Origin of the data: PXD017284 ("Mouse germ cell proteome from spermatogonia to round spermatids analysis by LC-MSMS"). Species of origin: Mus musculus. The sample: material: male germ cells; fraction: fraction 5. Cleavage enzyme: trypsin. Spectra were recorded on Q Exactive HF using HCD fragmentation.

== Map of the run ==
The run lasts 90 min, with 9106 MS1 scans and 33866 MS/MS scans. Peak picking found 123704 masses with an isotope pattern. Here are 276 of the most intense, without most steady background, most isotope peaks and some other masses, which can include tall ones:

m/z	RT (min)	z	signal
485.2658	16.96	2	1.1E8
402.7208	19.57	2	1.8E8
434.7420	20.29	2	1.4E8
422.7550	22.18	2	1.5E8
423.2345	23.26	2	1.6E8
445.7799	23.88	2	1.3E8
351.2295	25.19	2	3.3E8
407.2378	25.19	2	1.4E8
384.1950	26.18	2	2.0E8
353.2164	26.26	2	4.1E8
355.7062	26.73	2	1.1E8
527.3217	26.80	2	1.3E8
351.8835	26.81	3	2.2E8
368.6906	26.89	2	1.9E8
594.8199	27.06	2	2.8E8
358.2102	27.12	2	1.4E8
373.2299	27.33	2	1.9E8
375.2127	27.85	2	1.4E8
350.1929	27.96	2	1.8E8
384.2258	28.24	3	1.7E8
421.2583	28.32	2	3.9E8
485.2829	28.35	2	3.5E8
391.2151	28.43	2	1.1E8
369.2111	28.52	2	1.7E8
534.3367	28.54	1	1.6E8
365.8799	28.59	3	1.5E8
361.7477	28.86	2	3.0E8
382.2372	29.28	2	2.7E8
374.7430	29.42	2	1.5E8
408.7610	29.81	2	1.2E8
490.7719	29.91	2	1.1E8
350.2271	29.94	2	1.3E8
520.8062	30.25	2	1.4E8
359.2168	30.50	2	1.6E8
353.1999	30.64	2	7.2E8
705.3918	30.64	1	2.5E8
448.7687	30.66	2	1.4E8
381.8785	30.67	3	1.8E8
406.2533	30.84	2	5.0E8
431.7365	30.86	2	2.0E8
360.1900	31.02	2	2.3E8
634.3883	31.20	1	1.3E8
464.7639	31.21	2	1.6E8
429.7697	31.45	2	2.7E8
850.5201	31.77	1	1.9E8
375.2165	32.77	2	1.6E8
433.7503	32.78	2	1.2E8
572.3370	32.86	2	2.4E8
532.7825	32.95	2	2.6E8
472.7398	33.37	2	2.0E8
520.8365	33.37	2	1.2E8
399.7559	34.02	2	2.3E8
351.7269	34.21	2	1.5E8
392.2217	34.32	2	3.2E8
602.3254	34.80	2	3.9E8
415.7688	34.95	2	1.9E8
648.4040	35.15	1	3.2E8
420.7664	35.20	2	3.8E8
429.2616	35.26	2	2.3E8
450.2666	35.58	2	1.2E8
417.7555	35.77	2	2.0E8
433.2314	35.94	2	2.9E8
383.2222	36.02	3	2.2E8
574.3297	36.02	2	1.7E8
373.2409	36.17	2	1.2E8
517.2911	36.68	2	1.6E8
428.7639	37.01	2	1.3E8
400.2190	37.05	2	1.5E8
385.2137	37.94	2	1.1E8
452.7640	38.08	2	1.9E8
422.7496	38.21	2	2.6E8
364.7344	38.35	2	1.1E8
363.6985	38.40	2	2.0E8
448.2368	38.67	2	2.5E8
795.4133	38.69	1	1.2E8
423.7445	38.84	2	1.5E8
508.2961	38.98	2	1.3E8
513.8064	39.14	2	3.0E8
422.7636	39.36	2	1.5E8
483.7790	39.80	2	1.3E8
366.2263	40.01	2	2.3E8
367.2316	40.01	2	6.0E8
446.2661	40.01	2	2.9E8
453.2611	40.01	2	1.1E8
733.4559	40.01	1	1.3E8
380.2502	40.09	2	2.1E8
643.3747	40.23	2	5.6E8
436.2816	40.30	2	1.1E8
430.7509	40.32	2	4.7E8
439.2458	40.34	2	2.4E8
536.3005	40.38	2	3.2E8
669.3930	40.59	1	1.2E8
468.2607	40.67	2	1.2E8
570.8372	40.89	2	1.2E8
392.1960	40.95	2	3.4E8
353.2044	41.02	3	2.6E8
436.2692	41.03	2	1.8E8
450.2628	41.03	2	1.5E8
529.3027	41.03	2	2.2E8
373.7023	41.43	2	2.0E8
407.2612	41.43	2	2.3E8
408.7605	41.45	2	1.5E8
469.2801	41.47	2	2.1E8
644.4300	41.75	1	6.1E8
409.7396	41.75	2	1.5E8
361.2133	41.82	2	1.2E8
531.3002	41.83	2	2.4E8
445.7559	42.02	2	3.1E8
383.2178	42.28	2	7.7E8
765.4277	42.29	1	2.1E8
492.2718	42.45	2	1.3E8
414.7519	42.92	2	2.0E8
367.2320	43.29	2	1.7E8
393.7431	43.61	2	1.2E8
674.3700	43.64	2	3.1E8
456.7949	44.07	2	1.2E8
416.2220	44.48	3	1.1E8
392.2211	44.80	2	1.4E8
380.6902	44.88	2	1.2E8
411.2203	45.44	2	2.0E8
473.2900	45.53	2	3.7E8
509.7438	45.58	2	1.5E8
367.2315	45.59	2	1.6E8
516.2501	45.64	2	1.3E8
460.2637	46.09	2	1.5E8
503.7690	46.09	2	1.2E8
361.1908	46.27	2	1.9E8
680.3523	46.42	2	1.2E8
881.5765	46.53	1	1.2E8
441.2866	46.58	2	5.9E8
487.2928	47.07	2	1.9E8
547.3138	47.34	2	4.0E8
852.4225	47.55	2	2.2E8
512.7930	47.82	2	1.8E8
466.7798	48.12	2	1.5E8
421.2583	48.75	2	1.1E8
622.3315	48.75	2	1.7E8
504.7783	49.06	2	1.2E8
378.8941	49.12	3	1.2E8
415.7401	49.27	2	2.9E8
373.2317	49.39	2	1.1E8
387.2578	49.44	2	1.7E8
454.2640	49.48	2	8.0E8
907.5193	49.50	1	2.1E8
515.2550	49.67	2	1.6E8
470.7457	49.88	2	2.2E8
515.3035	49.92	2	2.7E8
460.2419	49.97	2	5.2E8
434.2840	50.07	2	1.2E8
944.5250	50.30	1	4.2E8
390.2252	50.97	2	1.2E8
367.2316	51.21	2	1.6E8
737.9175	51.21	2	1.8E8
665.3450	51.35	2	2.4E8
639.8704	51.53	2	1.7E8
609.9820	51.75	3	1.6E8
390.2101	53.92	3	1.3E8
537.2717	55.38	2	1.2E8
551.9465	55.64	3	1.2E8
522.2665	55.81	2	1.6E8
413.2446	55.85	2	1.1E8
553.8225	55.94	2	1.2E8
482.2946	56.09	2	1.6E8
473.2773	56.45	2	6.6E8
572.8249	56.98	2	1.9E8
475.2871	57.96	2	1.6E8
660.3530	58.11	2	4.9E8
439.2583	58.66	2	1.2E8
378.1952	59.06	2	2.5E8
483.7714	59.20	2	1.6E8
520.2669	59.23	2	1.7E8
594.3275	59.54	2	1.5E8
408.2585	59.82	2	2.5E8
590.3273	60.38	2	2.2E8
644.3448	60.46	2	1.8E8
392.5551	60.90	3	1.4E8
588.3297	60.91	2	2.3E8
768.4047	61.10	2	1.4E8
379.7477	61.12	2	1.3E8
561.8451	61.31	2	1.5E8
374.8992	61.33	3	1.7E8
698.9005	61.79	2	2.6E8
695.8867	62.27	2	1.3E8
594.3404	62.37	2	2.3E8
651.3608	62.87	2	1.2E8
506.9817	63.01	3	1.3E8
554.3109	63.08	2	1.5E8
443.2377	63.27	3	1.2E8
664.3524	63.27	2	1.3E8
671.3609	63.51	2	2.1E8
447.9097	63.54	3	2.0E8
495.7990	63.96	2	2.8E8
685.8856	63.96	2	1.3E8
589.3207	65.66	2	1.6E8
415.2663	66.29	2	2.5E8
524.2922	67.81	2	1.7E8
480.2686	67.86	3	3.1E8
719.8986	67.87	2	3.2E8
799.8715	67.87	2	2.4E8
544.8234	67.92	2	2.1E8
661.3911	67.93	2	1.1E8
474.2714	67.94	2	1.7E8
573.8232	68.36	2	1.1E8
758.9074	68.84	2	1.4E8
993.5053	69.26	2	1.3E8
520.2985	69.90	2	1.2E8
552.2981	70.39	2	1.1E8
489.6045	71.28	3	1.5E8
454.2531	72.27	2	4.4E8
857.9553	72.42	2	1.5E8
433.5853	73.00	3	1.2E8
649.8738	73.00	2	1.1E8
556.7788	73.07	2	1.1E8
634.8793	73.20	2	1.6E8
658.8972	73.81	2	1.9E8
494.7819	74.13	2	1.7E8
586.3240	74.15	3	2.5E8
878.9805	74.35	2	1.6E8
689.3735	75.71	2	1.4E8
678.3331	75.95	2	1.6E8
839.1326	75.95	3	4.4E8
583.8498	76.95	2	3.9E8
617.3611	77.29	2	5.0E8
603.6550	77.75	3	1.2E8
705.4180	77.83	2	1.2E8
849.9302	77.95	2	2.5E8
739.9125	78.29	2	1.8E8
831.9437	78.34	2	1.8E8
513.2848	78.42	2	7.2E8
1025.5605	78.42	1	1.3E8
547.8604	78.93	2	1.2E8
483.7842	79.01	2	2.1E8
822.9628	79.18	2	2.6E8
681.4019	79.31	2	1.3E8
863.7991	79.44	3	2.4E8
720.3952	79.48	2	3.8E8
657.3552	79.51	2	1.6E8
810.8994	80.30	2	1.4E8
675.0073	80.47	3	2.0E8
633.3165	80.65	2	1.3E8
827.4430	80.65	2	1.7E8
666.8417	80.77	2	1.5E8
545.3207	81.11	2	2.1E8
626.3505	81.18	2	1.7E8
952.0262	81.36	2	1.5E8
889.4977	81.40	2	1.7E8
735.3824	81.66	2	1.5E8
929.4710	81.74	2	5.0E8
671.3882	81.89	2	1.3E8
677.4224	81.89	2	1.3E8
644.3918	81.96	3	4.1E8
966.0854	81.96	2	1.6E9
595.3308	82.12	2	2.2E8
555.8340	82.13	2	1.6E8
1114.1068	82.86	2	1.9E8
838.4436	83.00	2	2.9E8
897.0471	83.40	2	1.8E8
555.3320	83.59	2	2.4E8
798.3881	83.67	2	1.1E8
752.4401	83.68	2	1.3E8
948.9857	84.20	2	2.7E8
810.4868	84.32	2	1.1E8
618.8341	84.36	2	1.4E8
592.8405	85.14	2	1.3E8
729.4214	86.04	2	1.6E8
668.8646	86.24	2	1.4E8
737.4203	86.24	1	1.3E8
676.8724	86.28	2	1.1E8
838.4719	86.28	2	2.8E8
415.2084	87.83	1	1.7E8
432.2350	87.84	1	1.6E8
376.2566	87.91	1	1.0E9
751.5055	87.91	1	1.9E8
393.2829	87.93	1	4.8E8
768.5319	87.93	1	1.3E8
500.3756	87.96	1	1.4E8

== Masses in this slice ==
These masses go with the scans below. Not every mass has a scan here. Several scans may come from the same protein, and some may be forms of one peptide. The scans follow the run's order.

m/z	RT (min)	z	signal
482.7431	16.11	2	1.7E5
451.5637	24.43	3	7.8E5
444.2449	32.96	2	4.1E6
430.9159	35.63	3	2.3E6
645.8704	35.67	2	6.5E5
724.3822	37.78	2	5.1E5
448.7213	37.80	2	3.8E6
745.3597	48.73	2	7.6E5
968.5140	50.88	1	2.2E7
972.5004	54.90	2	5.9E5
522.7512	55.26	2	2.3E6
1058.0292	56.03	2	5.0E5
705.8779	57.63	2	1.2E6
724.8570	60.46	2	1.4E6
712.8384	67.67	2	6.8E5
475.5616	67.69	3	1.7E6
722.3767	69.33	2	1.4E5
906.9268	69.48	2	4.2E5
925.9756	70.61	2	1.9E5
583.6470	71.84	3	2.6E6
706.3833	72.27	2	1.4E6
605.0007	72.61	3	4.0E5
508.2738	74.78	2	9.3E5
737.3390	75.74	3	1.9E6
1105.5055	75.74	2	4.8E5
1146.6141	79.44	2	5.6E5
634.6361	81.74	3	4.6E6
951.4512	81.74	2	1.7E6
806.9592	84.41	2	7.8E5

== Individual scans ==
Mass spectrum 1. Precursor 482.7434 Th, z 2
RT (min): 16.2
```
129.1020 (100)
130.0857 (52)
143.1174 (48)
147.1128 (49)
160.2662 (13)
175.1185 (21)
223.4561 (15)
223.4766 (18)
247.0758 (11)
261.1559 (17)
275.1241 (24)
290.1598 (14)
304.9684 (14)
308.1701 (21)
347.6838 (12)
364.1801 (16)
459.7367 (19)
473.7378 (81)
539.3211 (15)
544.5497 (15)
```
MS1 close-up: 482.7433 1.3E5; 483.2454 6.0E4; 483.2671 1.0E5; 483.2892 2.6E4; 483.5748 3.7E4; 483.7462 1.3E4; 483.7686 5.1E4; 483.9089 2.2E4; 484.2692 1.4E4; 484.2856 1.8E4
Potential peptides: unknown

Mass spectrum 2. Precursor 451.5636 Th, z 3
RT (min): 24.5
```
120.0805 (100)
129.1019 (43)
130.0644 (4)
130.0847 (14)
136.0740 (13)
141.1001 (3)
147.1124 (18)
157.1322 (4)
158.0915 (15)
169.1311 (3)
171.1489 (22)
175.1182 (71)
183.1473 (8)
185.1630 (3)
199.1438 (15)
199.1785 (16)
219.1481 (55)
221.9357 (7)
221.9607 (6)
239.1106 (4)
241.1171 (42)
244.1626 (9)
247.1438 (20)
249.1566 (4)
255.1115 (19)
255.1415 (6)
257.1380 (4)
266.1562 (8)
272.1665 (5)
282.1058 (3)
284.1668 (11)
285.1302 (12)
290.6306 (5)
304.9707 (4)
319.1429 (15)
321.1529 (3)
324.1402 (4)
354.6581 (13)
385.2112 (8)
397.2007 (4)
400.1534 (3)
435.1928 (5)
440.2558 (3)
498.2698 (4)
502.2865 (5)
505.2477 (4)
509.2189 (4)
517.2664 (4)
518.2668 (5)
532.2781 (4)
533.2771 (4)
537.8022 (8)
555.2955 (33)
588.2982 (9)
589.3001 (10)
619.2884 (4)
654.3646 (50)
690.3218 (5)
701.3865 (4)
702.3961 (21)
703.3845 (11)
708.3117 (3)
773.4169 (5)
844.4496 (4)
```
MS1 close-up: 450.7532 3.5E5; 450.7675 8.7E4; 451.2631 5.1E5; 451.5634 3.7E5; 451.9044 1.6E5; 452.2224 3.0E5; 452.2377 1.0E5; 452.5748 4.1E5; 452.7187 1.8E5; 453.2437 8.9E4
Potential peptides:
1. HFSHAGALFTHK [99%]
Protein: Zinc finger X-chromosomal protein (Zfx, P17012)
Matched peaks: 147.1124 -> y1+, 284.1668 -> y2+, 385.2112 -> y3+, 532.2781 -> y4+, 773.4169 -> y7+, 844.4496 -> y8+, 285.1302 -> b2+, 509.2189 -> b4+, 255.1115 -> b4++, 290.6306 -> b5++, 319.1429 -> b6++, 708.3117 -> b7+, 354.6581 -> b7++, 129.1019 -> y1-H2O+, 130.0847 -> y1-NH3+, 266.1562 -> y2-H2O+, 257.1380 -> a2+, 120.0805 -> immonium F

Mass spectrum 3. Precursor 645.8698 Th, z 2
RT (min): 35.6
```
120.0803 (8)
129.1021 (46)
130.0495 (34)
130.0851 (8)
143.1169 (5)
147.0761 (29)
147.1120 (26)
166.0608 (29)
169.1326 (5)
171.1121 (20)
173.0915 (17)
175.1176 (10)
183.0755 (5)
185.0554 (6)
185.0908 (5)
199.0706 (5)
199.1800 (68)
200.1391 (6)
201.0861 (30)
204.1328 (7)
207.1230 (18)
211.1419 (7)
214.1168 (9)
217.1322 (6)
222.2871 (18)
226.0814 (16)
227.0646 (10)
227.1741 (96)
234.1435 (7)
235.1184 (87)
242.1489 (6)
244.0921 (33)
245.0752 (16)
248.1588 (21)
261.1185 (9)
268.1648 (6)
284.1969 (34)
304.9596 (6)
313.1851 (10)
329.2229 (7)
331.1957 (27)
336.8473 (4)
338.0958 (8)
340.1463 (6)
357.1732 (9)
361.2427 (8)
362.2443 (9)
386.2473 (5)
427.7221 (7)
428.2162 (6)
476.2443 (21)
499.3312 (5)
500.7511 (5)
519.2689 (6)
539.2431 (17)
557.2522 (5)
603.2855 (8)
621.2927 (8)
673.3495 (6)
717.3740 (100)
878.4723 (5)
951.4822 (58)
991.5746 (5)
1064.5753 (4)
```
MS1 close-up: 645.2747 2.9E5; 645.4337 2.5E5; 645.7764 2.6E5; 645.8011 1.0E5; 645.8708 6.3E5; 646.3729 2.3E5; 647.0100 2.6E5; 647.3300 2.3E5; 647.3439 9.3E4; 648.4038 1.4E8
Potential peptides:
1. ILIPHPTSTPSK [99%]
Protein: Polycomb protein SCMH1 (Scmh1, Q8K214)
Matched peaks: 147.1120 -> y1+, 234.1435 -> y2+, 331.1957 -> y3+, 519.2689 -> y5+, 717.3740 -> y7+, 427.7221 -> y8++, 951.4822 -> y9+, 476.2443 -> y9++, 1064.5753 -> y10+, 227.1741 -> b2+, 129.1021 -> y1-H2O+, 130.0851 -> y1-NH3+, 313.1851 -> y3-H2O+, 199.1800 -> a2+, 621.2927 -> internal PHPTST

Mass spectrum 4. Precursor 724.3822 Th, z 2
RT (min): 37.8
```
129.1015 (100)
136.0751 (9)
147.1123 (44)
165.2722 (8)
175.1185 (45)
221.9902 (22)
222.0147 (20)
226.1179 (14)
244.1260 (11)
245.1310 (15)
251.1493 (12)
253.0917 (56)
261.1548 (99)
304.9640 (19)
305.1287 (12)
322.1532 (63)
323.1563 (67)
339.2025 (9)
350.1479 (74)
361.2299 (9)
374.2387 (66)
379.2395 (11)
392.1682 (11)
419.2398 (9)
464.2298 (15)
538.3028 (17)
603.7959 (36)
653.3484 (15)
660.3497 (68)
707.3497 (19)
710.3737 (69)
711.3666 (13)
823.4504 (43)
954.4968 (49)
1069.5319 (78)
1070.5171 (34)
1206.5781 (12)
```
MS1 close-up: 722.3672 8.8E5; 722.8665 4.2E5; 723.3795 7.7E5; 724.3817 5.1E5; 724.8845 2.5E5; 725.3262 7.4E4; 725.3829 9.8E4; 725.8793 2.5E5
Potential peptides:
1. KLHDMLGPHMLR [99%]
Protein: Chromodomain-helicase-DNA-binding protein 4 (Chd4, Q6PDQ2)
Matched peaks: 175.1185 -> y1+, 419.2398 -> y3+, 653.3484 -> y5+, 710.3737 -> y6+, 823.4504 -> y7+, 954.4968 -> y8+, 1069.5319 -> y9+, 1206.5781 -> y10+, 603.7959 -> y10++, 660.3497 -> y11++, 379.2395 -> b3+, 361.2299 -> b3-H2O+

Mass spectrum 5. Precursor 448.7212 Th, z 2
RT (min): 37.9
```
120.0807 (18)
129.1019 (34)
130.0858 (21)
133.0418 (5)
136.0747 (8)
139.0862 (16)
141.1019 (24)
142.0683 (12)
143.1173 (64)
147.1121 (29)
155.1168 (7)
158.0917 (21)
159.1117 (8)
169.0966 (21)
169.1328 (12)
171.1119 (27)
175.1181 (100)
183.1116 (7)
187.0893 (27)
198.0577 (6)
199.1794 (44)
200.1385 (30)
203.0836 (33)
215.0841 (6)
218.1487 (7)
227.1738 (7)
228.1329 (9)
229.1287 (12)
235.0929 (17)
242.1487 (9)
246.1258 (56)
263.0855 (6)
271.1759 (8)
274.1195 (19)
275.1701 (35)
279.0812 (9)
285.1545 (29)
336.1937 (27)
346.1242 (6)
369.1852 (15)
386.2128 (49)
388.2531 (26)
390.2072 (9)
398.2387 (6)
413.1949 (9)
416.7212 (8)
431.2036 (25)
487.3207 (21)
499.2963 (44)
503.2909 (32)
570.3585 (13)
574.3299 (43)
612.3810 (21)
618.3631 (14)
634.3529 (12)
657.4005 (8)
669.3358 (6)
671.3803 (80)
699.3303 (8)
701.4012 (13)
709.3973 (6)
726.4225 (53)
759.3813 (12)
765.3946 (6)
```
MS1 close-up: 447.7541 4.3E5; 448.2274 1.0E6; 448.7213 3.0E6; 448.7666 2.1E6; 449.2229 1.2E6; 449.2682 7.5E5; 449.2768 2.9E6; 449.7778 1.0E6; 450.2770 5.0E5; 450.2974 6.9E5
Potential peptides:
1. MMM[Oxidation]VLGAK [40%]
2. MM[Oxidation]MVLGAK [40%]
3. M[Oxidation]MMVLGAK [5%]
Protein: Chromodomain-helicase-DNA-binding protein 4 (Chd4, Q6PDQ2)
Matched peaks (first sequence): 147.1121 -> y1+, 218.1487 -> y2+, 275.1701 -> y3+, 388.2531 -> y4+, 487.3207 -> y5+, 634.3529 -> y6+, 765.3946 -> y7+, 263.0855 -> b2+, 129.1019 -> y1-H2O+, 130.0858 -> y1-NH3+, 200.1385 -> y2-H2O+, 570.3585 -> y6-CH4SO+, 701.4012 -> y7-CH4SO+, 346.1242 -> b3-CH4SO+, 235.0929 -> a2+, 416.7212 -> p-CH4SO++
Another precursor seems to contribute: IIPALQSR (2+), giving 175.1181 -> y1+, 227.1738 -> b2+, 390.2072 -> y3+, 503.2909 -> y4+, 574.3299 -> y5+, 671.3803 -> y6+

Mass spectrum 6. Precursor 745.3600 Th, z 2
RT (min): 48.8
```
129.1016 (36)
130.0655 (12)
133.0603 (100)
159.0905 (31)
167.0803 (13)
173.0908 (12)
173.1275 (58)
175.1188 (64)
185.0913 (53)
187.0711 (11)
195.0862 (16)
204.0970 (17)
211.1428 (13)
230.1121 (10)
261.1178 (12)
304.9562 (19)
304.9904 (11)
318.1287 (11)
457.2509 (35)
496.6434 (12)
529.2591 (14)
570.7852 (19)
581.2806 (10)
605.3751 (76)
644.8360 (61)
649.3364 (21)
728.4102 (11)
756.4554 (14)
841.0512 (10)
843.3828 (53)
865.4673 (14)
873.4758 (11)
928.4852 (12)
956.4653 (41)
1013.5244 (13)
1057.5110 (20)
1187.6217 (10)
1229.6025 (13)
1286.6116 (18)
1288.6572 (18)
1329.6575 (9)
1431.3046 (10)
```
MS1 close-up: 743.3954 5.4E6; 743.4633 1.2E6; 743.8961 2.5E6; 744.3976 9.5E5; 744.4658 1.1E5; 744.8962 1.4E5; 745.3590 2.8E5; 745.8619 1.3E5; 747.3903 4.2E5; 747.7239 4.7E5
Potential peptides:
1. RPVC[Carbamidomethyl]SGWLTTAGAN [90%]
Protein: Gametogenetin-binding protein 2 (Ggnbp2, Q5SV77)
Matched peaks: 133.0603 -> y1+, 204.0970 -> y2+, 261.1178 -> y3+, 843.3828 -> b7+, 956.4653 -> b8+, 1057.5110 -> b9+, 529.2591 -> b9++, 1229.6025 -> b11+, 1286.6116 -> b12+, 187.0711 -> y2-NH3+, 570.7852 -> b10-H2O++, 230.1121 -> internal TAG, 159.0905 -> immonium W

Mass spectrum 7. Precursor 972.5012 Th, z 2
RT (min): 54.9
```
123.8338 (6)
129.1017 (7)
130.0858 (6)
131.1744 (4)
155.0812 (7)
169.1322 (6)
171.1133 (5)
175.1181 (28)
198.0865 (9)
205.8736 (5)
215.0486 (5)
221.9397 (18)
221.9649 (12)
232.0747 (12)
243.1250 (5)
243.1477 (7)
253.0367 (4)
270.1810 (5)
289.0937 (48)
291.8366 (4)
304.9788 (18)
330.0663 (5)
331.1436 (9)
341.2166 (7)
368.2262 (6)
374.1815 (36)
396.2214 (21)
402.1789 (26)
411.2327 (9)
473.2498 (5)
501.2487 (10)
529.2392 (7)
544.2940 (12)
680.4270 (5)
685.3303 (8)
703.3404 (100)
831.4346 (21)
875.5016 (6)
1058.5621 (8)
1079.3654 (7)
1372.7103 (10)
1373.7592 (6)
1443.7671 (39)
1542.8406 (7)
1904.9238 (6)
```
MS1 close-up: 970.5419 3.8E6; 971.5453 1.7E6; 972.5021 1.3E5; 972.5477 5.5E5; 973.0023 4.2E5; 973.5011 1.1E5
Potential peptides:
1. AC[Carbamidomethyl]GLVASNLNLKPGEC[Carbamidomethyl]LK [90%]
Protein: Galectin-1 (Lgals1, P16045)
Matched peaks: 703.3404 -> y6+, 831.4346 -> y7+, 1058.5621 -> y9+, 1372.7103 -> y12+, 1443.7671 -> y13+, 1542.8406 -> y14+, 232.0747 -> b2+, 289.0937 -> b3+, 402.1789 -> b4+, 501.2487 -> b5+, 129.1017 -> y1-H2O+, 130.0858 -> y1-NH3+, 685.3303 -> y6-H2O+, 374.1815 -> a4+, 473.2498 -> a5+, 155.0812 -> internal PG, 171.1133 -> internal GL, 270.1810 -> internal GLV, 331.1436 -> internal C[Carbamidomethyl]GL, 341.2166 -> internal LNL

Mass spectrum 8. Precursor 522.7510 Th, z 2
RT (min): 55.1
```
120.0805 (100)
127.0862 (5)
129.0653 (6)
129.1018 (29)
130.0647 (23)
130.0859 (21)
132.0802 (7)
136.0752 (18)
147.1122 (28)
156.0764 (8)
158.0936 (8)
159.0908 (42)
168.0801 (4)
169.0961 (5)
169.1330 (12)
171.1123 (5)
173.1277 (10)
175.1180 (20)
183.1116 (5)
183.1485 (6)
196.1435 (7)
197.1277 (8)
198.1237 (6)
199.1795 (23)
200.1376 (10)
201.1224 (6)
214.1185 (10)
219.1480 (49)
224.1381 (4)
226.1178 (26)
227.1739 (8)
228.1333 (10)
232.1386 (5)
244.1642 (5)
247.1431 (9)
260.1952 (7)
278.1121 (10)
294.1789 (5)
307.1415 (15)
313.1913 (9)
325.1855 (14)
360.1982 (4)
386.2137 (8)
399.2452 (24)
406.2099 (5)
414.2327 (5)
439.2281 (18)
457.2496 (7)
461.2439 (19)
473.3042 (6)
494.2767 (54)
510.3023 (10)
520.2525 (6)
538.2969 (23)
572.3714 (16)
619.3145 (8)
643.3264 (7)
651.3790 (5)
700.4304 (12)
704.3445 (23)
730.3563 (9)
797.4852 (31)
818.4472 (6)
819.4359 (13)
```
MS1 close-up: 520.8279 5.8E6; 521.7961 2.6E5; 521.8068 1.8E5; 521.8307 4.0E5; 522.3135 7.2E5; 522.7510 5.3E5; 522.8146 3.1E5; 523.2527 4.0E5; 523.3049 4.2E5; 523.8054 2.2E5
Potential peptides:
1. GAWSWAPGGR [90%]
Protein: E3 ubiquitin-protein ligase RNF181 (Rnf181, Q9CY62)
Matched peaks: 175.1180 -> y1+, 232.1386 -> y2+, 386.2137 -> y4+, 457.2496 -> y5+, 643.3264 -> y6+, 730.3563 -> y7+, 129.0653 -> b2+, 158.0936 -> y1-NH3+, 159.0908 -> immonium W

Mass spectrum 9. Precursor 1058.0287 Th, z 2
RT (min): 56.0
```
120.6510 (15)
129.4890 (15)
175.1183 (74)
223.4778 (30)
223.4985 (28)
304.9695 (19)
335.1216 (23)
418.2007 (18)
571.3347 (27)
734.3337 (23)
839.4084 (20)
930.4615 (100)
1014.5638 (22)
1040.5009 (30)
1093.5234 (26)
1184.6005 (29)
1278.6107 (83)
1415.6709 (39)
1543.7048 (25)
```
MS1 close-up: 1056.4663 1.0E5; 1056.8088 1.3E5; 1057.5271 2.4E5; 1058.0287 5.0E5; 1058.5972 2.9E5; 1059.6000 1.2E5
Potential peptides:
1. KTLLDQHGQYPVWMNQR picked at isotope +1 [90%]
Protein: Protein LLP homolog (Llph, Q9D945)
Matched peaks: 175.1183 -> y1+, 734.3337 -> y5+, 930.4615 -> y7+, 1093.5234 -> y8+, 1278.6107 -> y10+, 1415.6709 -> y11+, 1543.7048 -> y12+, 571.3347 -> b5+, 1184.6005 -> b10+

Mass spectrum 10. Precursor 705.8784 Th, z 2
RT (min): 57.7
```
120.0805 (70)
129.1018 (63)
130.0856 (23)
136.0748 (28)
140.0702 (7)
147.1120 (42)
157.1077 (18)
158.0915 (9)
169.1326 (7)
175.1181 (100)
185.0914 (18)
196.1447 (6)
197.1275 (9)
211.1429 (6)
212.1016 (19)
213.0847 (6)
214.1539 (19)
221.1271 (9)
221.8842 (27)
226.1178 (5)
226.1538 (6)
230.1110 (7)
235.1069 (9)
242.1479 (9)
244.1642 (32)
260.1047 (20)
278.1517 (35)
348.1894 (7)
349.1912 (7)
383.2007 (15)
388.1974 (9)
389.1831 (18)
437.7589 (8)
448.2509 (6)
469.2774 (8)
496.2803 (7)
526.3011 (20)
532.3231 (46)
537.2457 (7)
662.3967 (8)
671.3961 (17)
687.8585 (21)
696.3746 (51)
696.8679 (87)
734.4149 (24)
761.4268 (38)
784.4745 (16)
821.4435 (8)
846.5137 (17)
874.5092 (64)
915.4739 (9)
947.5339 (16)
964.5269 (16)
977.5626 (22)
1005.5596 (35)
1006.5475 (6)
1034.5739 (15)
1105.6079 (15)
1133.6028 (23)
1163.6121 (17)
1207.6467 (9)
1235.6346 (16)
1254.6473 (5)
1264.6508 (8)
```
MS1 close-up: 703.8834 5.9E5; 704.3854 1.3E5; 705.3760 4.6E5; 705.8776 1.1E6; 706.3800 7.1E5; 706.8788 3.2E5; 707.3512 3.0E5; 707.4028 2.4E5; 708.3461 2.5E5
Potential peptides:
1. RPELPPALMQMK [99%]
Protein: Solute carrier family 4 (anion exchanger), member 1, adaptor protein (Slc4a1ap, E9PX68)
Matched peaks: 147.1120 -> y1+, 278.1517 -> y2+, 537.2457 -> y4+, 915.4739 -> y8+, 1254.6473 -> y11+, 383.2007 -> b3+, 496.2803 -> b4+, 761.4268 -> b7+, 874.5092 -> b8+, 437.7589 -> b8++, 1005.5596 -> b9+, 1133.6028 -> b10+, 1264.6508 -> b11+, 129.1018 -> y1-H2O+, 130.0856 -> y1-NH3+, 388.1974 -> y3-H2O+, 389.1831 -> y3-NH3+, 846.5137 -> a8+, 1105.6079 -> a10+, 696.8679 -> p-H2O++

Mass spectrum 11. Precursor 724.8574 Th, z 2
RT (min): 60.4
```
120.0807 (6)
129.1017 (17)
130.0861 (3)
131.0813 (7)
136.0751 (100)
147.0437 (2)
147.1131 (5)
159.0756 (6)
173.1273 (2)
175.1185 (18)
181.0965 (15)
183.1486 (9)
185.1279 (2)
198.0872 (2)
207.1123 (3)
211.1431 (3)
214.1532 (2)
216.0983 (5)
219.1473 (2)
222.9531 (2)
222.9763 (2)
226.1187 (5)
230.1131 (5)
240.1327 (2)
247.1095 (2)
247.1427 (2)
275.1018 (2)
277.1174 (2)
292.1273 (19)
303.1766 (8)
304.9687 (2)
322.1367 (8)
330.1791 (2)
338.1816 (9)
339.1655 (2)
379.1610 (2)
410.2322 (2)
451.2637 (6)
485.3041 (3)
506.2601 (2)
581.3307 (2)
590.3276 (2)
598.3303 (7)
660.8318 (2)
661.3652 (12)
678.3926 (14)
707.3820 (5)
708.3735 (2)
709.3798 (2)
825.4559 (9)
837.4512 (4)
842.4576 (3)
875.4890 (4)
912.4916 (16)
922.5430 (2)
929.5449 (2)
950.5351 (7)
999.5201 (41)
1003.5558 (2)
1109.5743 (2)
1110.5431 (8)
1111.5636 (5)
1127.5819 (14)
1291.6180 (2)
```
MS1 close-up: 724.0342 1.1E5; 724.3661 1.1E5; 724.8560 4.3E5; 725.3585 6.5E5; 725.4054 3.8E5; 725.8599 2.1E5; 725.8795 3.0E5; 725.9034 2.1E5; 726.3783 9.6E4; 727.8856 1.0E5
Potential peptides:
1. SAYQSSVQFLYR [99%]
Protein: Dynein axonemal assembly factor 5 (Dnaaf5, B9EJR8)
Matched peaks: 175.1185 -> y1+, 338.1816 -> y2+, 451.2637 -> y3+, 598.3303 -> y4+, 825.4559 -> y6+, 912.4916 -> y7+, 999.5201 -> y8+, 1127.5819 -> y9+, 159.0756 -> b2+, 322.1367 -> b3+, 1109.5743 -> y9-H2O+, 1110.5431 -> y9-NH3+, 131.0813 -> a2+, 198.0872 -> internal QS-H2O, 216.0983 -> internal QS, 292.1273 -> internal YQ, 379.1610 -> internal YQS, 120.0807 -> immonium F, 136.0751 -> immonium Y

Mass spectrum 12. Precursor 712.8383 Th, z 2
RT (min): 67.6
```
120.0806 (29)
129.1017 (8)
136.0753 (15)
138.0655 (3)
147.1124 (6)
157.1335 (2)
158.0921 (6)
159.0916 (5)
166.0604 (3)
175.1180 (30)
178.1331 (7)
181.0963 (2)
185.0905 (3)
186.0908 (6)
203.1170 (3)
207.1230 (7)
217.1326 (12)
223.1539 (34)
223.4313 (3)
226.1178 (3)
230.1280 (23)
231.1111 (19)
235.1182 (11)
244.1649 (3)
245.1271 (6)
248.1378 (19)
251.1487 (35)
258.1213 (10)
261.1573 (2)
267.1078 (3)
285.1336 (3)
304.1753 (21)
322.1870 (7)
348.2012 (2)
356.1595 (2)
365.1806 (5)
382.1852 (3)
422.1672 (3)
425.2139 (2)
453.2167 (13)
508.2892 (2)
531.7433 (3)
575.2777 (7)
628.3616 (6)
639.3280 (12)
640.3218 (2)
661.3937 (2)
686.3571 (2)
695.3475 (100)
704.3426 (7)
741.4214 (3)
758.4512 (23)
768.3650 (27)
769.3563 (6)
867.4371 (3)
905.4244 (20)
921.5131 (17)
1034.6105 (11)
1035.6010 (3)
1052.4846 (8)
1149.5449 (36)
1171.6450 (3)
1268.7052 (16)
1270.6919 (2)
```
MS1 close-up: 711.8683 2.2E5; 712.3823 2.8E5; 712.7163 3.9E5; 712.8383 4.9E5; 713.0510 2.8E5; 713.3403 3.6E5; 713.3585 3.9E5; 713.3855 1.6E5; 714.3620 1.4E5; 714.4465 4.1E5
Potential peptides:
1. QFPFHEMFVSR [99%]
Protein: TBC1 domain family member 10A (Tbc1d10a, P58802)
Matched peaks: 175.1180 -> y1+, 508.2892 -> y4+, 639.3280 -> y5+, 768.3650 -> y6+, 905.4244 -> y7+, 453.2167 -> y7++, 1052.4846 -> y8+, 1149.5449 -> y9+, 575.2777 -> y9++, 158.0921 -> y1-NH3+, 245.1271 -> y2-NH3+, 258.1213 -> b2-H2O+, 356.1595 -> b3-NH3+, 248.1378 -> a2+, 382.1852 -> internal PFH, 120.0806 -> immonium F

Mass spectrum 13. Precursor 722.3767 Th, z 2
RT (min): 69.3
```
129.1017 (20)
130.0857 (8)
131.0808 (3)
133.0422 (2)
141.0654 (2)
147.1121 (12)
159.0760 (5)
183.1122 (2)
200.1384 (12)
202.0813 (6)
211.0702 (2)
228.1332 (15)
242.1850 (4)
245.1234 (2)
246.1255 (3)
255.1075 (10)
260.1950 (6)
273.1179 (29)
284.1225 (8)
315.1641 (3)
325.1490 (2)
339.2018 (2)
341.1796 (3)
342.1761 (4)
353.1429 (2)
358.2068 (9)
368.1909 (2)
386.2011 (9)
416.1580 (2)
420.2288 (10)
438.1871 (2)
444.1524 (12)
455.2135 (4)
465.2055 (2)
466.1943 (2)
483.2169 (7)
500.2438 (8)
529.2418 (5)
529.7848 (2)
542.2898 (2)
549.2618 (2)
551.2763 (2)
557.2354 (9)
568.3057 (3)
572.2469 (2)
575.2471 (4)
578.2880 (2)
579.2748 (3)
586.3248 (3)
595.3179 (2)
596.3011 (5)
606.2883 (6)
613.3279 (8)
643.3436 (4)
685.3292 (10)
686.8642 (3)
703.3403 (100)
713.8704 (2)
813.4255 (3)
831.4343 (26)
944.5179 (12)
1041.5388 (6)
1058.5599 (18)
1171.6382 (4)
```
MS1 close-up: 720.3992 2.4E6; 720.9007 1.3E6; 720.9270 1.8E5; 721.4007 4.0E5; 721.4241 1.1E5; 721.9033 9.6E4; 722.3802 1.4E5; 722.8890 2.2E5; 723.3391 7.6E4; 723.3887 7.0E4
Against scan 7, the neutral mass is about 500.25 Da lighter. Shared peaks include scan 7's y6+, y7+ and y9+.
Potential peptides:
1. ASNLNLKPGEC[Carbamidomethyl]LK [90%]
Protein: Galectin-1 (Lgals1, P16045)
Matched peaks: 147.1121 -> y1+, 260.1950 -> y2+, 420.2288 -> y3+, 549.2618 -> y4+, 606.2883 -> y5+, 703.3403 -> y6+, 831.4343 -> y7+, 944.5179 -> y8+, 1058.5599 -> y9+, 529.7848 -> y9++, 1171.6382 -> y10+, 586.3248 -> y10++, 643.3436 -> y11++, 686.8642 -> y12++, 159.0760 -> b2+, 273.1179 -> b3+, 386.2011 -> b4+, 500.2438 -> b5+, 613.3279 -> b6+, 129.1017 -> y1-H2O+, 130.0857 -> y1-NH3+, 242.1850 -> y2-H2O+, 685.3292 -> y6-H2O+, 813.4255 -> y7-H2O+, 1041.5388 -> y9-NH3+, 141.0654 -> b2-H2O+, 255.1075 -> b3-H2O+, 368.1909 -> b4-H2O+, 483.2169 -> b5-NH3+, 595.3179 -> b6-H2O+, 596.3011 -> b6-NH3+, 131.0808 -> a2+, 245.1234 -> a3+, 358.2068 -> a4+, 713.8704 -> p-NH3++, 200.1384 -> internal NL-CO, 202.0813 -> internal SN, 228.1332 -> internal NL, 284.1225 -> internal PGE, 315.1641 -> internal SNL, 342.1761 -> internal NLN, 444.1524 -> internal PGEC[Carbamidomethyl], 557.2354 -> internal PGEC[Carbamidomethyl]L, 133.0422 -> immonium C(cam)

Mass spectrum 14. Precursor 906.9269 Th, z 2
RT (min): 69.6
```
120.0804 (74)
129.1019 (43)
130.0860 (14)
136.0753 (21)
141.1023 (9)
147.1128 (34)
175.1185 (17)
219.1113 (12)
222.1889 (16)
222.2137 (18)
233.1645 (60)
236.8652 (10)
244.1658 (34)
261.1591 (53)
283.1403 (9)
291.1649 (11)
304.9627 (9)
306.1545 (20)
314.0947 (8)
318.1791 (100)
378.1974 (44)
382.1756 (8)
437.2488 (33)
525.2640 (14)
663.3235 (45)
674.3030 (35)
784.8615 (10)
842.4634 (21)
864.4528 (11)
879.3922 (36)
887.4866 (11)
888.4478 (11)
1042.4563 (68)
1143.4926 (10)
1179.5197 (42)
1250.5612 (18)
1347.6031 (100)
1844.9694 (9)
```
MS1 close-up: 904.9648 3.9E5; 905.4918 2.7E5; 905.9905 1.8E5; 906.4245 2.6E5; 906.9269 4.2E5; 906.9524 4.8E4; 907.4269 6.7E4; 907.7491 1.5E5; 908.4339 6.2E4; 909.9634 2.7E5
Potential peptides:
1. IFGFPAHYTDVSNMGR picked at isotope +1 [99%]
Protein: DNA (cytosine-5)-methyltransferase 3B (Dnmt3b, O88509)
Matched peaks: 175.1185 -> y1+, 663.3235 -> y6+, 879.3922 -> y8+, 1042.4563 -> y9+, 1179.5197 -> y10+, 1250.5612 -> y11+, 1347.6031 -> y12+, 674.3030 -> y12++, 261.1591 -> b2+, 318.1791 -> b3+, 233.1645 -> a2+, 306.1545 -> internal PAH, 120.0804 -> immonium F, 136.0753 -> immonium Y

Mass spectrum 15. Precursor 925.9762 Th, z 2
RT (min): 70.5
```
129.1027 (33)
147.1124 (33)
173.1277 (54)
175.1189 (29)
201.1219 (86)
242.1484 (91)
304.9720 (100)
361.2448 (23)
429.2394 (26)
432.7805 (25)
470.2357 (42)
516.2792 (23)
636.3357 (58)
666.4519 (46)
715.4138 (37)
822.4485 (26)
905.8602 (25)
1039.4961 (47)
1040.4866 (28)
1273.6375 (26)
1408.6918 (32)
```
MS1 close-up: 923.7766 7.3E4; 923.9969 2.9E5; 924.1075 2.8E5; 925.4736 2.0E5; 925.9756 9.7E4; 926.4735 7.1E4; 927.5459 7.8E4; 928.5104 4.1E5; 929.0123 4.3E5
Potential peptides:
1. SLIQGALQGC[Carbamidomethyl]SVSGMTLK picked at isotope +1 [90%]
Protein: Zinc finger MYM-type protein 4 (Zmym4, A2A791)
Matched peaks: 147.1124 -> y1+, 361.2448 -> y3+, 636.3357 -> y6+, 822.4485 -> y8+, 1039.4961 -> y10+, 1408.6918 -> y14+, 201.1219 -> b2+, 129.1027 -> y1-H2O+, 173.1277 -> a2+, 242.1484 -> internal IQ

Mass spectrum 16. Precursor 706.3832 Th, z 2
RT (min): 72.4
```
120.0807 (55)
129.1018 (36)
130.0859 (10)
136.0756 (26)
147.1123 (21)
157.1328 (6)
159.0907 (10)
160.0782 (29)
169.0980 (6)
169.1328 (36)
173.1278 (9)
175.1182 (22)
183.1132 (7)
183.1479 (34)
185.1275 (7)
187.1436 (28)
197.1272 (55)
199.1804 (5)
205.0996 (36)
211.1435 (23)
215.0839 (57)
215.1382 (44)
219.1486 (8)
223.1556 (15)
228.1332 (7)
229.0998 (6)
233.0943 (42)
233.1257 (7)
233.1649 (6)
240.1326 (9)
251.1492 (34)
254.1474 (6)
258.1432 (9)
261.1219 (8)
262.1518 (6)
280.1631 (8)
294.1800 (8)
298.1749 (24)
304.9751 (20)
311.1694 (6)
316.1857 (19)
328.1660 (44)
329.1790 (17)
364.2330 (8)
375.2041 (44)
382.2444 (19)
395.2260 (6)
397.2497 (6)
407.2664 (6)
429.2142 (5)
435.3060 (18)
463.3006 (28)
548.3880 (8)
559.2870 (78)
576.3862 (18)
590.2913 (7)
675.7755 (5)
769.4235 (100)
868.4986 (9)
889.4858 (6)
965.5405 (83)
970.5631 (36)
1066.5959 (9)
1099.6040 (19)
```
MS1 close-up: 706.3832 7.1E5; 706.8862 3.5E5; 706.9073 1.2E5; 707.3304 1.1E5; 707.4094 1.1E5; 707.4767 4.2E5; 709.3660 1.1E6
Potential peptides:
1. MTLTPVPLPSPMK [99%]
Protein: Glucocorticoid modulatory element-binding protein 2 (Gmeb2, P58929)
Matched peaks: 147.1123 -> y1+, 375.2041 -> y3+, 559.2870 -> y5+, 769.4235 -> y7+, 868.4986 -> y8+, 965.5405 -> y9+, 1066.5959 -> y10+, 233.0943 -> b2+, 129.1018 -> y1-H2O+, 130.0859 -> y1-NH3+, 261.1219 -> y2-NH3+, 215.0839 -> b2-H2O+, 328.1660 -> b3-H2O+, 429.2142 -> b4-H2O+, 205.0996 -> a2+, 280.1631 -> internal TPV-H2O, 294.1800 -> internal PVP, 298.1749 -> internal TPV, 316.1857 -> internal TLT, 395.2260 -> internal TPVP, 407.2664 -> internal PVPL

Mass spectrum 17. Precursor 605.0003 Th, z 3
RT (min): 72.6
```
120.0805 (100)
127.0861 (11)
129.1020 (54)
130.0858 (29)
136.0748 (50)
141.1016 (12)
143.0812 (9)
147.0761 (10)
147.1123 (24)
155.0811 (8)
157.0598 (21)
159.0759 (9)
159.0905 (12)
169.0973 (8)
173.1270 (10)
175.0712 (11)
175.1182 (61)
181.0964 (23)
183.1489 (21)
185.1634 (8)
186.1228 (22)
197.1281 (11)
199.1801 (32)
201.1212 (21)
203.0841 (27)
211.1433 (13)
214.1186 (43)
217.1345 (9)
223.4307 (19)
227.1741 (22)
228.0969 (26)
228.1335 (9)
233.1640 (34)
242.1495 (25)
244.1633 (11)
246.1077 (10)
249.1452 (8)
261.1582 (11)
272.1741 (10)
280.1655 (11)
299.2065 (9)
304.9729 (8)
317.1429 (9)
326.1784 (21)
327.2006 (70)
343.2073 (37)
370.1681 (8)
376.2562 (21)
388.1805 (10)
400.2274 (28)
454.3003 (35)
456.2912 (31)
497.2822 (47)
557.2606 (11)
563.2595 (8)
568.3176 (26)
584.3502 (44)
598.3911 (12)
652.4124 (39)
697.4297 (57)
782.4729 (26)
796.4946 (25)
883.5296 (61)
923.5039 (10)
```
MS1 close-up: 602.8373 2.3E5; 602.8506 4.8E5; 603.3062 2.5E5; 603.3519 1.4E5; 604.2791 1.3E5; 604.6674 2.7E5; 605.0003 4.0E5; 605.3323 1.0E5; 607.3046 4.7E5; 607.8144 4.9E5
Potential peptides:
1. SSAAALSNNLSVLQLPAR picked at isotope +1 [98%]
Protein: WD repeat-containing protein 54 (Wdr54, Q9R0D8)
Matched peaks: 175.1182 -> y1+, 343.2073 -> y3+, 456.2912 -> y4+, 584.3502 -> y5+, 697.4297 -> y6+, 796.4946 -> y7+, 883.5296 -> y8+, 175.0712 -> b2+, 246.1077 -> b3+, 317.1429 -> b4+, 388.1805 -> b5+, 326.1784 -> y3-NH3+, 157.0598 -> b2-H2O+, 228.0969 -> b3-H2O+, 370.1681 -> b5-H2O+, 147.0761 -> a2+, 214.1186 -> internal AAA, 327.2006 -> internal AAAL, 454.3003 -> internal VLQL

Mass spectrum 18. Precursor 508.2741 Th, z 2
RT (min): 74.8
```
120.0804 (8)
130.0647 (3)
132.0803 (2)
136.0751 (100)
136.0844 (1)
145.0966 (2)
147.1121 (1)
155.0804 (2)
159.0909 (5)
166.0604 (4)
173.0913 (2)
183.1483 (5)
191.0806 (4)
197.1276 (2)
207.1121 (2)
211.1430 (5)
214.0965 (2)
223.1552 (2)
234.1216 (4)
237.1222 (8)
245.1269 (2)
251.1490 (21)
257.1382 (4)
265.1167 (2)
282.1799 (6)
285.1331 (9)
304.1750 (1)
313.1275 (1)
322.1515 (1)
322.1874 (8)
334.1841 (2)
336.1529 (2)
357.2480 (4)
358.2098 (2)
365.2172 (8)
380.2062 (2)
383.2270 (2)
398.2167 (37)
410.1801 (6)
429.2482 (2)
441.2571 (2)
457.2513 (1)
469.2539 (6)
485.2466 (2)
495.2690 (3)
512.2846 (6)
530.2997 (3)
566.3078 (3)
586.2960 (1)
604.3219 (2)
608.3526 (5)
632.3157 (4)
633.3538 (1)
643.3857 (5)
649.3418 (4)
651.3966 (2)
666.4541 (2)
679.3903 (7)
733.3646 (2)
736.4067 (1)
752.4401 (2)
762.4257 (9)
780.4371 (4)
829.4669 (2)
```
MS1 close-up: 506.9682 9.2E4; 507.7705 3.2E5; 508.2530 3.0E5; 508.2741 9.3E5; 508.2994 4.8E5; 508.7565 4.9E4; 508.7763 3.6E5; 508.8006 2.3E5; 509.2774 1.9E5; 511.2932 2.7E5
Potential peptides:
1. WWILQNR [70%]
Protein: Mitochondrial import inner membrane translocase subunit Tim29 (Timm29, Q8BGX2), if the peptide is right
Matched peaks: 530.2997 -> y4+, 643.3857 -> y5+, 829.4669 -> y6+, 257.1382 -> y4-NH3++, 159.0909 -> immonium W

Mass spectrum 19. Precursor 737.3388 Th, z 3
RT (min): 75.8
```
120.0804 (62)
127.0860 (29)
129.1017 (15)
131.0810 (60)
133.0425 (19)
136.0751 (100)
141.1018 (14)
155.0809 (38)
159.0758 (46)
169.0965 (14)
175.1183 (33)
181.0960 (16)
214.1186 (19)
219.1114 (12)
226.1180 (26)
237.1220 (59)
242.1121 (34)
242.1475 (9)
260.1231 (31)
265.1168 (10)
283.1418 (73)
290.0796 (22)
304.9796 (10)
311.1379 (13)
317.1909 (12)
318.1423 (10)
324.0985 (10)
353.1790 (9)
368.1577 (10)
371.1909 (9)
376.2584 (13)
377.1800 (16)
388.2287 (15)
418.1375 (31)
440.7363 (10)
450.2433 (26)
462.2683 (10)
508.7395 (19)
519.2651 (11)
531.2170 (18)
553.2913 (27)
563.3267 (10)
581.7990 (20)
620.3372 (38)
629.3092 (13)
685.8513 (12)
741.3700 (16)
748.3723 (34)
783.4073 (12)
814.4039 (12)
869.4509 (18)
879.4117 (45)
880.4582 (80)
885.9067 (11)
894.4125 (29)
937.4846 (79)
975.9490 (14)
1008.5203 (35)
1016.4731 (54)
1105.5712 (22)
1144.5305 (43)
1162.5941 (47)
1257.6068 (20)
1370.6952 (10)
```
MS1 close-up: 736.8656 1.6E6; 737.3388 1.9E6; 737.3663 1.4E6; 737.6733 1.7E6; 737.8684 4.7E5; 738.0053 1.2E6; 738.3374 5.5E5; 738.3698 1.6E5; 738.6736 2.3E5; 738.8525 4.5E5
Potential peptides:
1. SATYC[Carbamidomethyl]EQLLQHMQTMAAAR [99%]
Protein: Dynein axonemal assembly factor 5 (Dnaaf5, B9EJR8)
Matched peaks: 175.1183 -> y1+, 317.1909 -> y3+, 388.2287 -> y4+, 519.2651 -> y5+, 748.3723 -> y7+, 879.4117 -> y8+, 1016.4731 -> y9+, 508.7395 -> y9++, 1144.5305 -> y10+, 1257.6068 -> y11+, 629.3092 -> y11++, 1370.6952 -> y12+, 685.8513 -> y12++, 814.4039 -> y14++, 894.4125 -> y15++, 975.9490 -> y16++, 159.0758 -> b2+, 260.1231 -> b3+, 741.3700 -> y13-NH3++, 885.9067 -> y15-NH3++, 242.1121 -> b3-H2O+, 131.0810 -> a2+, 214.1186 -> internal AAA, 353.1790 -> internal EQL-H2O, 371.1909 -> internal EQL, 418.1375 -> internal C[Carbamidomethyl]EQ, 531.2170 -> internal C[Carbamidomethyl]EQL, 133.0425 -> immonium C(cam), 136.0751 -> immonium Y
Another precursor seems to contribute: FYGPAGPYGIFAGR (2+), giving 311.1379 -> b2+, 368.1577 -> b3+, 450.2433 -> y4+, 563.3267 -> y5+, 783.4073 -> y7+, 880.4582 -> y8+, 937.4846 -> y9+, 1008.5203 -> y10+, 1105.5712 -> y11+, 1162.5941 -> y12+

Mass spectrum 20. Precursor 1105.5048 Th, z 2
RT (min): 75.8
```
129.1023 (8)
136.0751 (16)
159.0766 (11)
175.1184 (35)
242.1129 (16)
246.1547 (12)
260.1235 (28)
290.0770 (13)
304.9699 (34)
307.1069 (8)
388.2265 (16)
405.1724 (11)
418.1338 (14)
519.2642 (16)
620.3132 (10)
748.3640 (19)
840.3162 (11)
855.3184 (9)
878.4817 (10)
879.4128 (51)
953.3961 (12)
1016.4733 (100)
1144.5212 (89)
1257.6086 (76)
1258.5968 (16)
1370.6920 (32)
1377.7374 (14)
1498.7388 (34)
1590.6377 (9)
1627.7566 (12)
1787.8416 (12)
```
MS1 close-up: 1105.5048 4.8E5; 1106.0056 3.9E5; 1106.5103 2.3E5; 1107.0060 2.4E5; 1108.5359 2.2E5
The same neutral mass as scan 19, at another charge and at about the same time. Shared peaks include that scan's y4+, y5+, y7+, y8+, y9+, y10+, y11+ and y12+.
Potential peptides:
1. SATYC[Carbamidomethyl]EQLLQHMQTMAAAR [99%]
Protein: Dynein axonemal assembly factor 5 (Dnaaf5, B9EJR8)
Matched peaks: 175.1184 -> y1+, 246.1547 -> y2+, 388.2265 -> y4+, 519.2642 -> y5+, 620.3132 -> y6+, 748.3640 -> y7+, 879.4128 -> y8+, 1016.4733 -> y9+, 1144.5212 -> y10+, 1257.6086 -> y11+, 1370.6920 -> y12+, 1498.7388 -> y13+, 1787.8416 -> y15+, 159.0766 -> b2+, 260.1235 -> b3+, 840.3162 -> b7+, 953.3961 -> b8+, 242.1129 -> b3-H2O+, 405.1724 -> b4-H2O+, 290.0770 -> internal C[Carbamidomethyl]E, 418.1338 -> internal C[Carbamidomethyl]EQ, 136.0751 -> immonium Y

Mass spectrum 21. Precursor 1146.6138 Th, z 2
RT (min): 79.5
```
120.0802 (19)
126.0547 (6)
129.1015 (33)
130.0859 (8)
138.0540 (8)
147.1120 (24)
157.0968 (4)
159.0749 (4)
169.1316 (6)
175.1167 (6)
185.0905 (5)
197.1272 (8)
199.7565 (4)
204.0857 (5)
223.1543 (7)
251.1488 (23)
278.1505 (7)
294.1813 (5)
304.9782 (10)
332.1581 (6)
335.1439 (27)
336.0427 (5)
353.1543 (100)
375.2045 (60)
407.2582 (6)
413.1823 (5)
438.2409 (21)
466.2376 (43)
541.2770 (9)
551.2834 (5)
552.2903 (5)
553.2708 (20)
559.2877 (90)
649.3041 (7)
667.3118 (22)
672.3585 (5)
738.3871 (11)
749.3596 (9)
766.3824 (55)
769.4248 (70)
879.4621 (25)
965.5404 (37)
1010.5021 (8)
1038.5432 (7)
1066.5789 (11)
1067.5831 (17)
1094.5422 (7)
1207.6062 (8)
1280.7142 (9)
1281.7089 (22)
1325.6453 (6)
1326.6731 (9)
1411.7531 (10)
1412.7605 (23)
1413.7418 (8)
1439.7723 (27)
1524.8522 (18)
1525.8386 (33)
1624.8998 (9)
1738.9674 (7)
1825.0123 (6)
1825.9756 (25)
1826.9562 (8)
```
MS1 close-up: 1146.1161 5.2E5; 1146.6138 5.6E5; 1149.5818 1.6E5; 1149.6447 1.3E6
Potential peptides:
1. SQHLSNVLMTLTPVPLPSPMK picked at isotope +2 [99%]
Protein: Glucocorticoid modulatory element-binding protein 2 (Gmeb2, P58929)
Matched peaks: 147.1120 -> y1+, 278.1505 -> y2+, 375.2045 -> y3+, 559.2877 -> y5+, 769.4248 -> y7+, 965.5404 -> y9+, 1066.5789 -> y10+, 1280.7142 -> y12+, 1411.7531 -> y13+, 1524.8522 -> y14+, 1825.0123 -> y17+, 353.1543 -> b3+, 466.2376 -> b4+, 553.2708 -> b5+, 667.3118 -> b6+, 766.3824 -> b7+, 879.4621 -> b8+, 1010.5021 -> b9+, 129.1015 -> y1-H2O+, 130.0859 -> y1-NH3+, 541.2770 -> y5-H2O+, 335.1439 -> b3-H2O+, 649.3041 -> b6-H2O+, 749.3596 -> b7-NH3+, 1207.6062 -> b11-NH3+, 438.2409 -> a4+, 738.3871 -> a7+, 157.0968 -> internal PS-CO, 169.1316 -> internal PV-CO, 185.0905 -> internal PS, 197.1272 -> internal PV, 223.1543 -> internal HL-CO, 251.1488 -> internal HL, 294.1813 -> internal PVP, 413.1823 -> internal PSPM, 1067.5831 -> y10+ isotope, 1281.7089 -> y12+ isotope, 1412.7605 -> y13+ isotope

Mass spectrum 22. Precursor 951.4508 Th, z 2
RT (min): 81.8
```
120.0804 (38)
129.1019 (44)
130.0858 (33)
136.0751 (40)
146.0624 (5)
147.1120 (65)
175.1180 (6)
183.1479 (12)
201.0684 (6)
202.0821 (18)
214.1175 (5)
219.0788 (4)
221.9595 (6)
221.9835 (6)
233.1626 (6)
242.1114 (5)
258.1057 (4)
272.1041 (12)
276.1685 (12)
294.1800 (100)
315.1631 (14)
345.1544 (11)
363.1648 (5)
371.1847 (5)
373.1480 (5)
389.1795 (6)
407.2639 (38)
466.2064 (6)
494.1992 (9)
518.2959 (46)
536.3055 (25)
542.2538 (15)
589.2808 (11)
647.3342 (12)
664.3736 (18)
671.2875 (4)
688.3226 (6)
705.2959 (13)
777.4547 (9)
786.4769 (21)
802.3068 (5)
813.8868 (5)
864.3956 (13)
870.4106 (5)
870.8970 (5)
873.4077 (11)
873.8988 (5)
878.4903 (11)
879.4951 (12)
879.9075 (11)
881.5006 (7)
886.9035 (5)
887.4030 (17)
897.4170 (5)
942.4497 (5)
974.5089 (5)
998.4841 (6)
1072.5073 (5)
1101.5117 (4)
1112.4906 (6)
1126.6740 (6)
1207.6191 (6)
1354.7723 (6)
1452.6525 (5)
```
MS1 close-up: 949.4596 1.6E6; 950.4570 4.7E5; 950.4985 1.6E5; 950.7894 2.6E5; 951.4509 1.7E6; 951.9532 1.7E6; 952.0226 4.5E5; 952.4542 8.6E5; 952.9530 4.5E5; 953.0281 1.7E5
Potential peptides:
1. KEEQTTFRDC[Carbamidomethyl]AEIFK [85%]
Protein: Angiopoietin-2 (Angpt2, O35608)
Matched peaks: 147.1120 -> y1+, 294.1800 -> y2+, 407.2639 -> y3+, 536.3055 -> y4+, 887.4030 -> y14++, 129.1019 -> y1-H2O+, 130.0858 -> y1-NH3+, 276.1685 -> y2-H2O+, 518.2959 -> y4-H2O+, 942.4497 -> p-H2O++, 258.1057 -> internal EQ, 120.0804 -> immonium F

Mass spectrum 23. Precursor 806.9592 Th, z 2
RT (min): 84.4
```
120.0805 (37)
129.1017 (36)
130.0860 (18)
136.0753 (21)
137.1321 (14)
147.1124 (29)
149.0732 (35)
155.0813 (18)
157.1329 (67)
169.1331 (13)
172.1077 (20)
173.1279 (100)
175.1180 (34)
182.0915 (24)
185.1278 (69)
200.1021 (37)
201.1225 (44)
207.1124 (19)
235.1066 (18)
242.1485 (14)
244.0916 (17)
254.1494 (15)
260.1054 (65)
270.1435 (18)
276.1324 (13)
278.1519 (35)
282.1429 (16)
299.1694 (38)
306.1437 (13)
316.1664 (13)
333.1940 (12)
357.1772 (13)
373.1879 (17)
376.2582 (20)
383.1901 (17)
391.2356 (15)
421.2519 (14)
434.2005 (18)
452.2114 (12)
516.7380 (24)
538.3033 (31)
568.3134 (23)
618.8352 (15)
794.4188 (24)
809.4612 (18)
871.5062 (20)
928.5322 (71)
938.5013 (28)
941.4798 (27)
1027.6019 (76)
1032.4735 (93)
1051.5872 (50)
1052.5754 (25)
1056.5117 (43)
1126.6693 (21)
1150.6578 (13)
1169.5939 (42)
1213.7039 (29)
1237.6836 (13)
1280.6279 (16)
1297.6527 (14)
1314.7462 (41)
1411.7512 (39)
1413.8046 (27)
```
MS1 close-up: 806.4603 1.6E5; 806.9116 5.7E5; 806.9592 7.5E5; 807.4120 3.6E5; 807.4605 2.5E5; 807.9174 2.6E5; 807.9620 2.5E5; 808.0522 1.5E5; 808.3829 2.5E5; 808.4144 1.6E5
Potential peptides:
1. QAVTSVVGGWLLNLR [99%]
Protein: Dynein axonemal assembly factor 5 (Dnaaf5, B9EJR8)
Matched peaks: 175.1180 -> y1+, 871.5062 -> y7+, 928.5322 -> y8+, 1027.6019 -> y9+, 1126.6693 -> y10+, 1213.7039 -> y11+, 1314.7462 -> y12+, 1413.8046 -> y13+, 200.1021 -> b2+, 299.1694 -> b3+, 182.0915 -> b2-H2O+, 282.1429 -> b3-NH3+, 383.1901 -> b4-NH3+, 568.3134 -> b6-H2O+, 172.1077 -> a2+
Another precursor seems to contribute: ALMQLDFQQFLMK (2+), giving 147.1124 -> y1+, 185.1278 -> b2+, 278.1519 -> y2+, 316.1664 -> b3+, 391.2356 -> y3+, 538.3033 -> y4+, 794.4188 -> y6+, 1056.5117 -> y8+, 1169.5939 -> y9+, 1297.6527 -> y10+

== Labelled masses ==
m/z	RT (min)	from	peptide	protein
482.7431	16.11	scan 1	unassigned	-
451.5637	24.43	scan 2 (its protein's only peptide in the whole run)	HFSHAGALFTHK	Zfx (rests on one peptide)
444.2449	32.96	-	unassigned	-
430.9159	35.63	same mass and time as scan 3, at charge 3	ILIPHPTSTPSK	Scmh1
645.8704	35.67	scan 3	ILIPHPTSTPSK	Scmh1
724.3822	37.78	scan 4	KLHDMLGPHMLR	Chd4
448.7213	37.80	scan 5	MMM[Oxidation]VLGAK (site uncertain)	Chd4
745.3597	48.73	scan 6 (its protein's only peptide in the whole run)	RPVC[Carbamidomethyl]SGWLTTAGAN	Ggnbp2 (rests on one peptide)
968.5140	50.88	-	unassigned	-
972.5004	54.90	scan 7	AC[Carbamidomethyl]GLVASNLNLKPGEC[Carbamidomethyl]LK	Lgals1
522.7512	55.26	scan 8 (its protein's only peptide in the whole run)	GAWSWAPGGR	Rnf181 (rests on one peptide)
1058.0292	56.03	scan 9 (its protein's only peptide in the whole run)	KTLLDQHGQYPVWMNQR picked at isotope +1	Llph (rests on one peptide)
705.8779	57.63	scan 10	RPELPPALMQMK	Slc4a1ap
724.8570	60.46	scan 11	SAYQSSVQFLYR	Dnaaf5
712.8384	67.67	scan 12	QFPFHEMFVSR	Tbc1d10a
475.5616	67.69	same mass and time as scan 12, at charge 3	QFPFHEMFVSR	Tbc1d10a
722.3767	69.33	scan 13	ASNLNLKPGEC[Carbamidomethyl]LK	Lgals1
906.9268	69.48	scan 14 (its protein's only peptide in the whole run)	IFGFPAHYTDVSNMGR picked at isotope +1	Dnmt3b (rests on one peptide)
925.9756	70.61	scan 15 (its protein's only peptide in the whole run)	SLIQGALQGC[Carbamidomethyl]SVSGMTLK picked at isotope +1	Zmym4 (rests on one peptide)
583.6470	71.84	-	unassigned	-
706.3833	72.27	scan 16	MTLTPVPLPSPMK	Gmeb2
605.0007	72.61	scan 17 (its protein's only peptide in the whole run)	SSAAALSNNLSVLQLPAR picked at isotope +1	Wdr54 (rests on one peptide)
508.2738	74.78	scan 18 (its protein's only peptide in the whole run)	WWILQNR (uncertain)	Timm29, if the peptide is right (rests on one peptide)
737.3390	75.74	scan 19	SATYC[Carbamidomethyl]EQLLQHMQTMAAAR	Dnaaf5
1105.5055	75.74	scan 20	SATYC[Carbamidomethyl]EQLLQHMQTMAAAR	Dnaaf5
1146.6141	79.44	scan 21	SQHLSNVLMTLTPVPLPSPMK picked at isotope +2	Gmeb2
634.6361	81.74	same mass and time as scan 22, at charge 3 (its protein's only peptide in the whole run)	KEEQTTFRDC[Carbamidomethyl]AEIFK	Angpt2 (rests on one peptide)
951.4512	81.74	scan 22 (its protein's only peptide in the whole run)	KEEQTTFRDC[Carbamidomethyl]AEIFK	Angpt2 (rests on one peptide)
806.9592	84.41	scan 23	QAVTSVVGGWLLNLR	Dnaaf5

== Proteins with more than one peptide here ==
- Scans 4 and 5: 2 peptides of Chromodomain-helicase-DNA-binding protein 4 (Chd4, Q6PDQ2). These scans cover residues 194-201 and 938-949 of its 1915 residues.
- Scans 7 and 13: 2 peptides of Galectin-1 (Lgals1, P16045). These scans cover residues 2-19 of its 135 residues.
- Scans 11, 19, 20 and 23: 3 peptides of Dynein axonemal assembly factor 5 (Dnaaf5, B9EJR8). These scans cover residues 261-275, 779-790 and 835-853 of its 853 residues.
- Scans 16 and 21: 2 peptides of Glucocorticoid modulatory element-binding protein 2 (Gmeb2, P58929). These scans cover residues 337-357 of its 530 residues.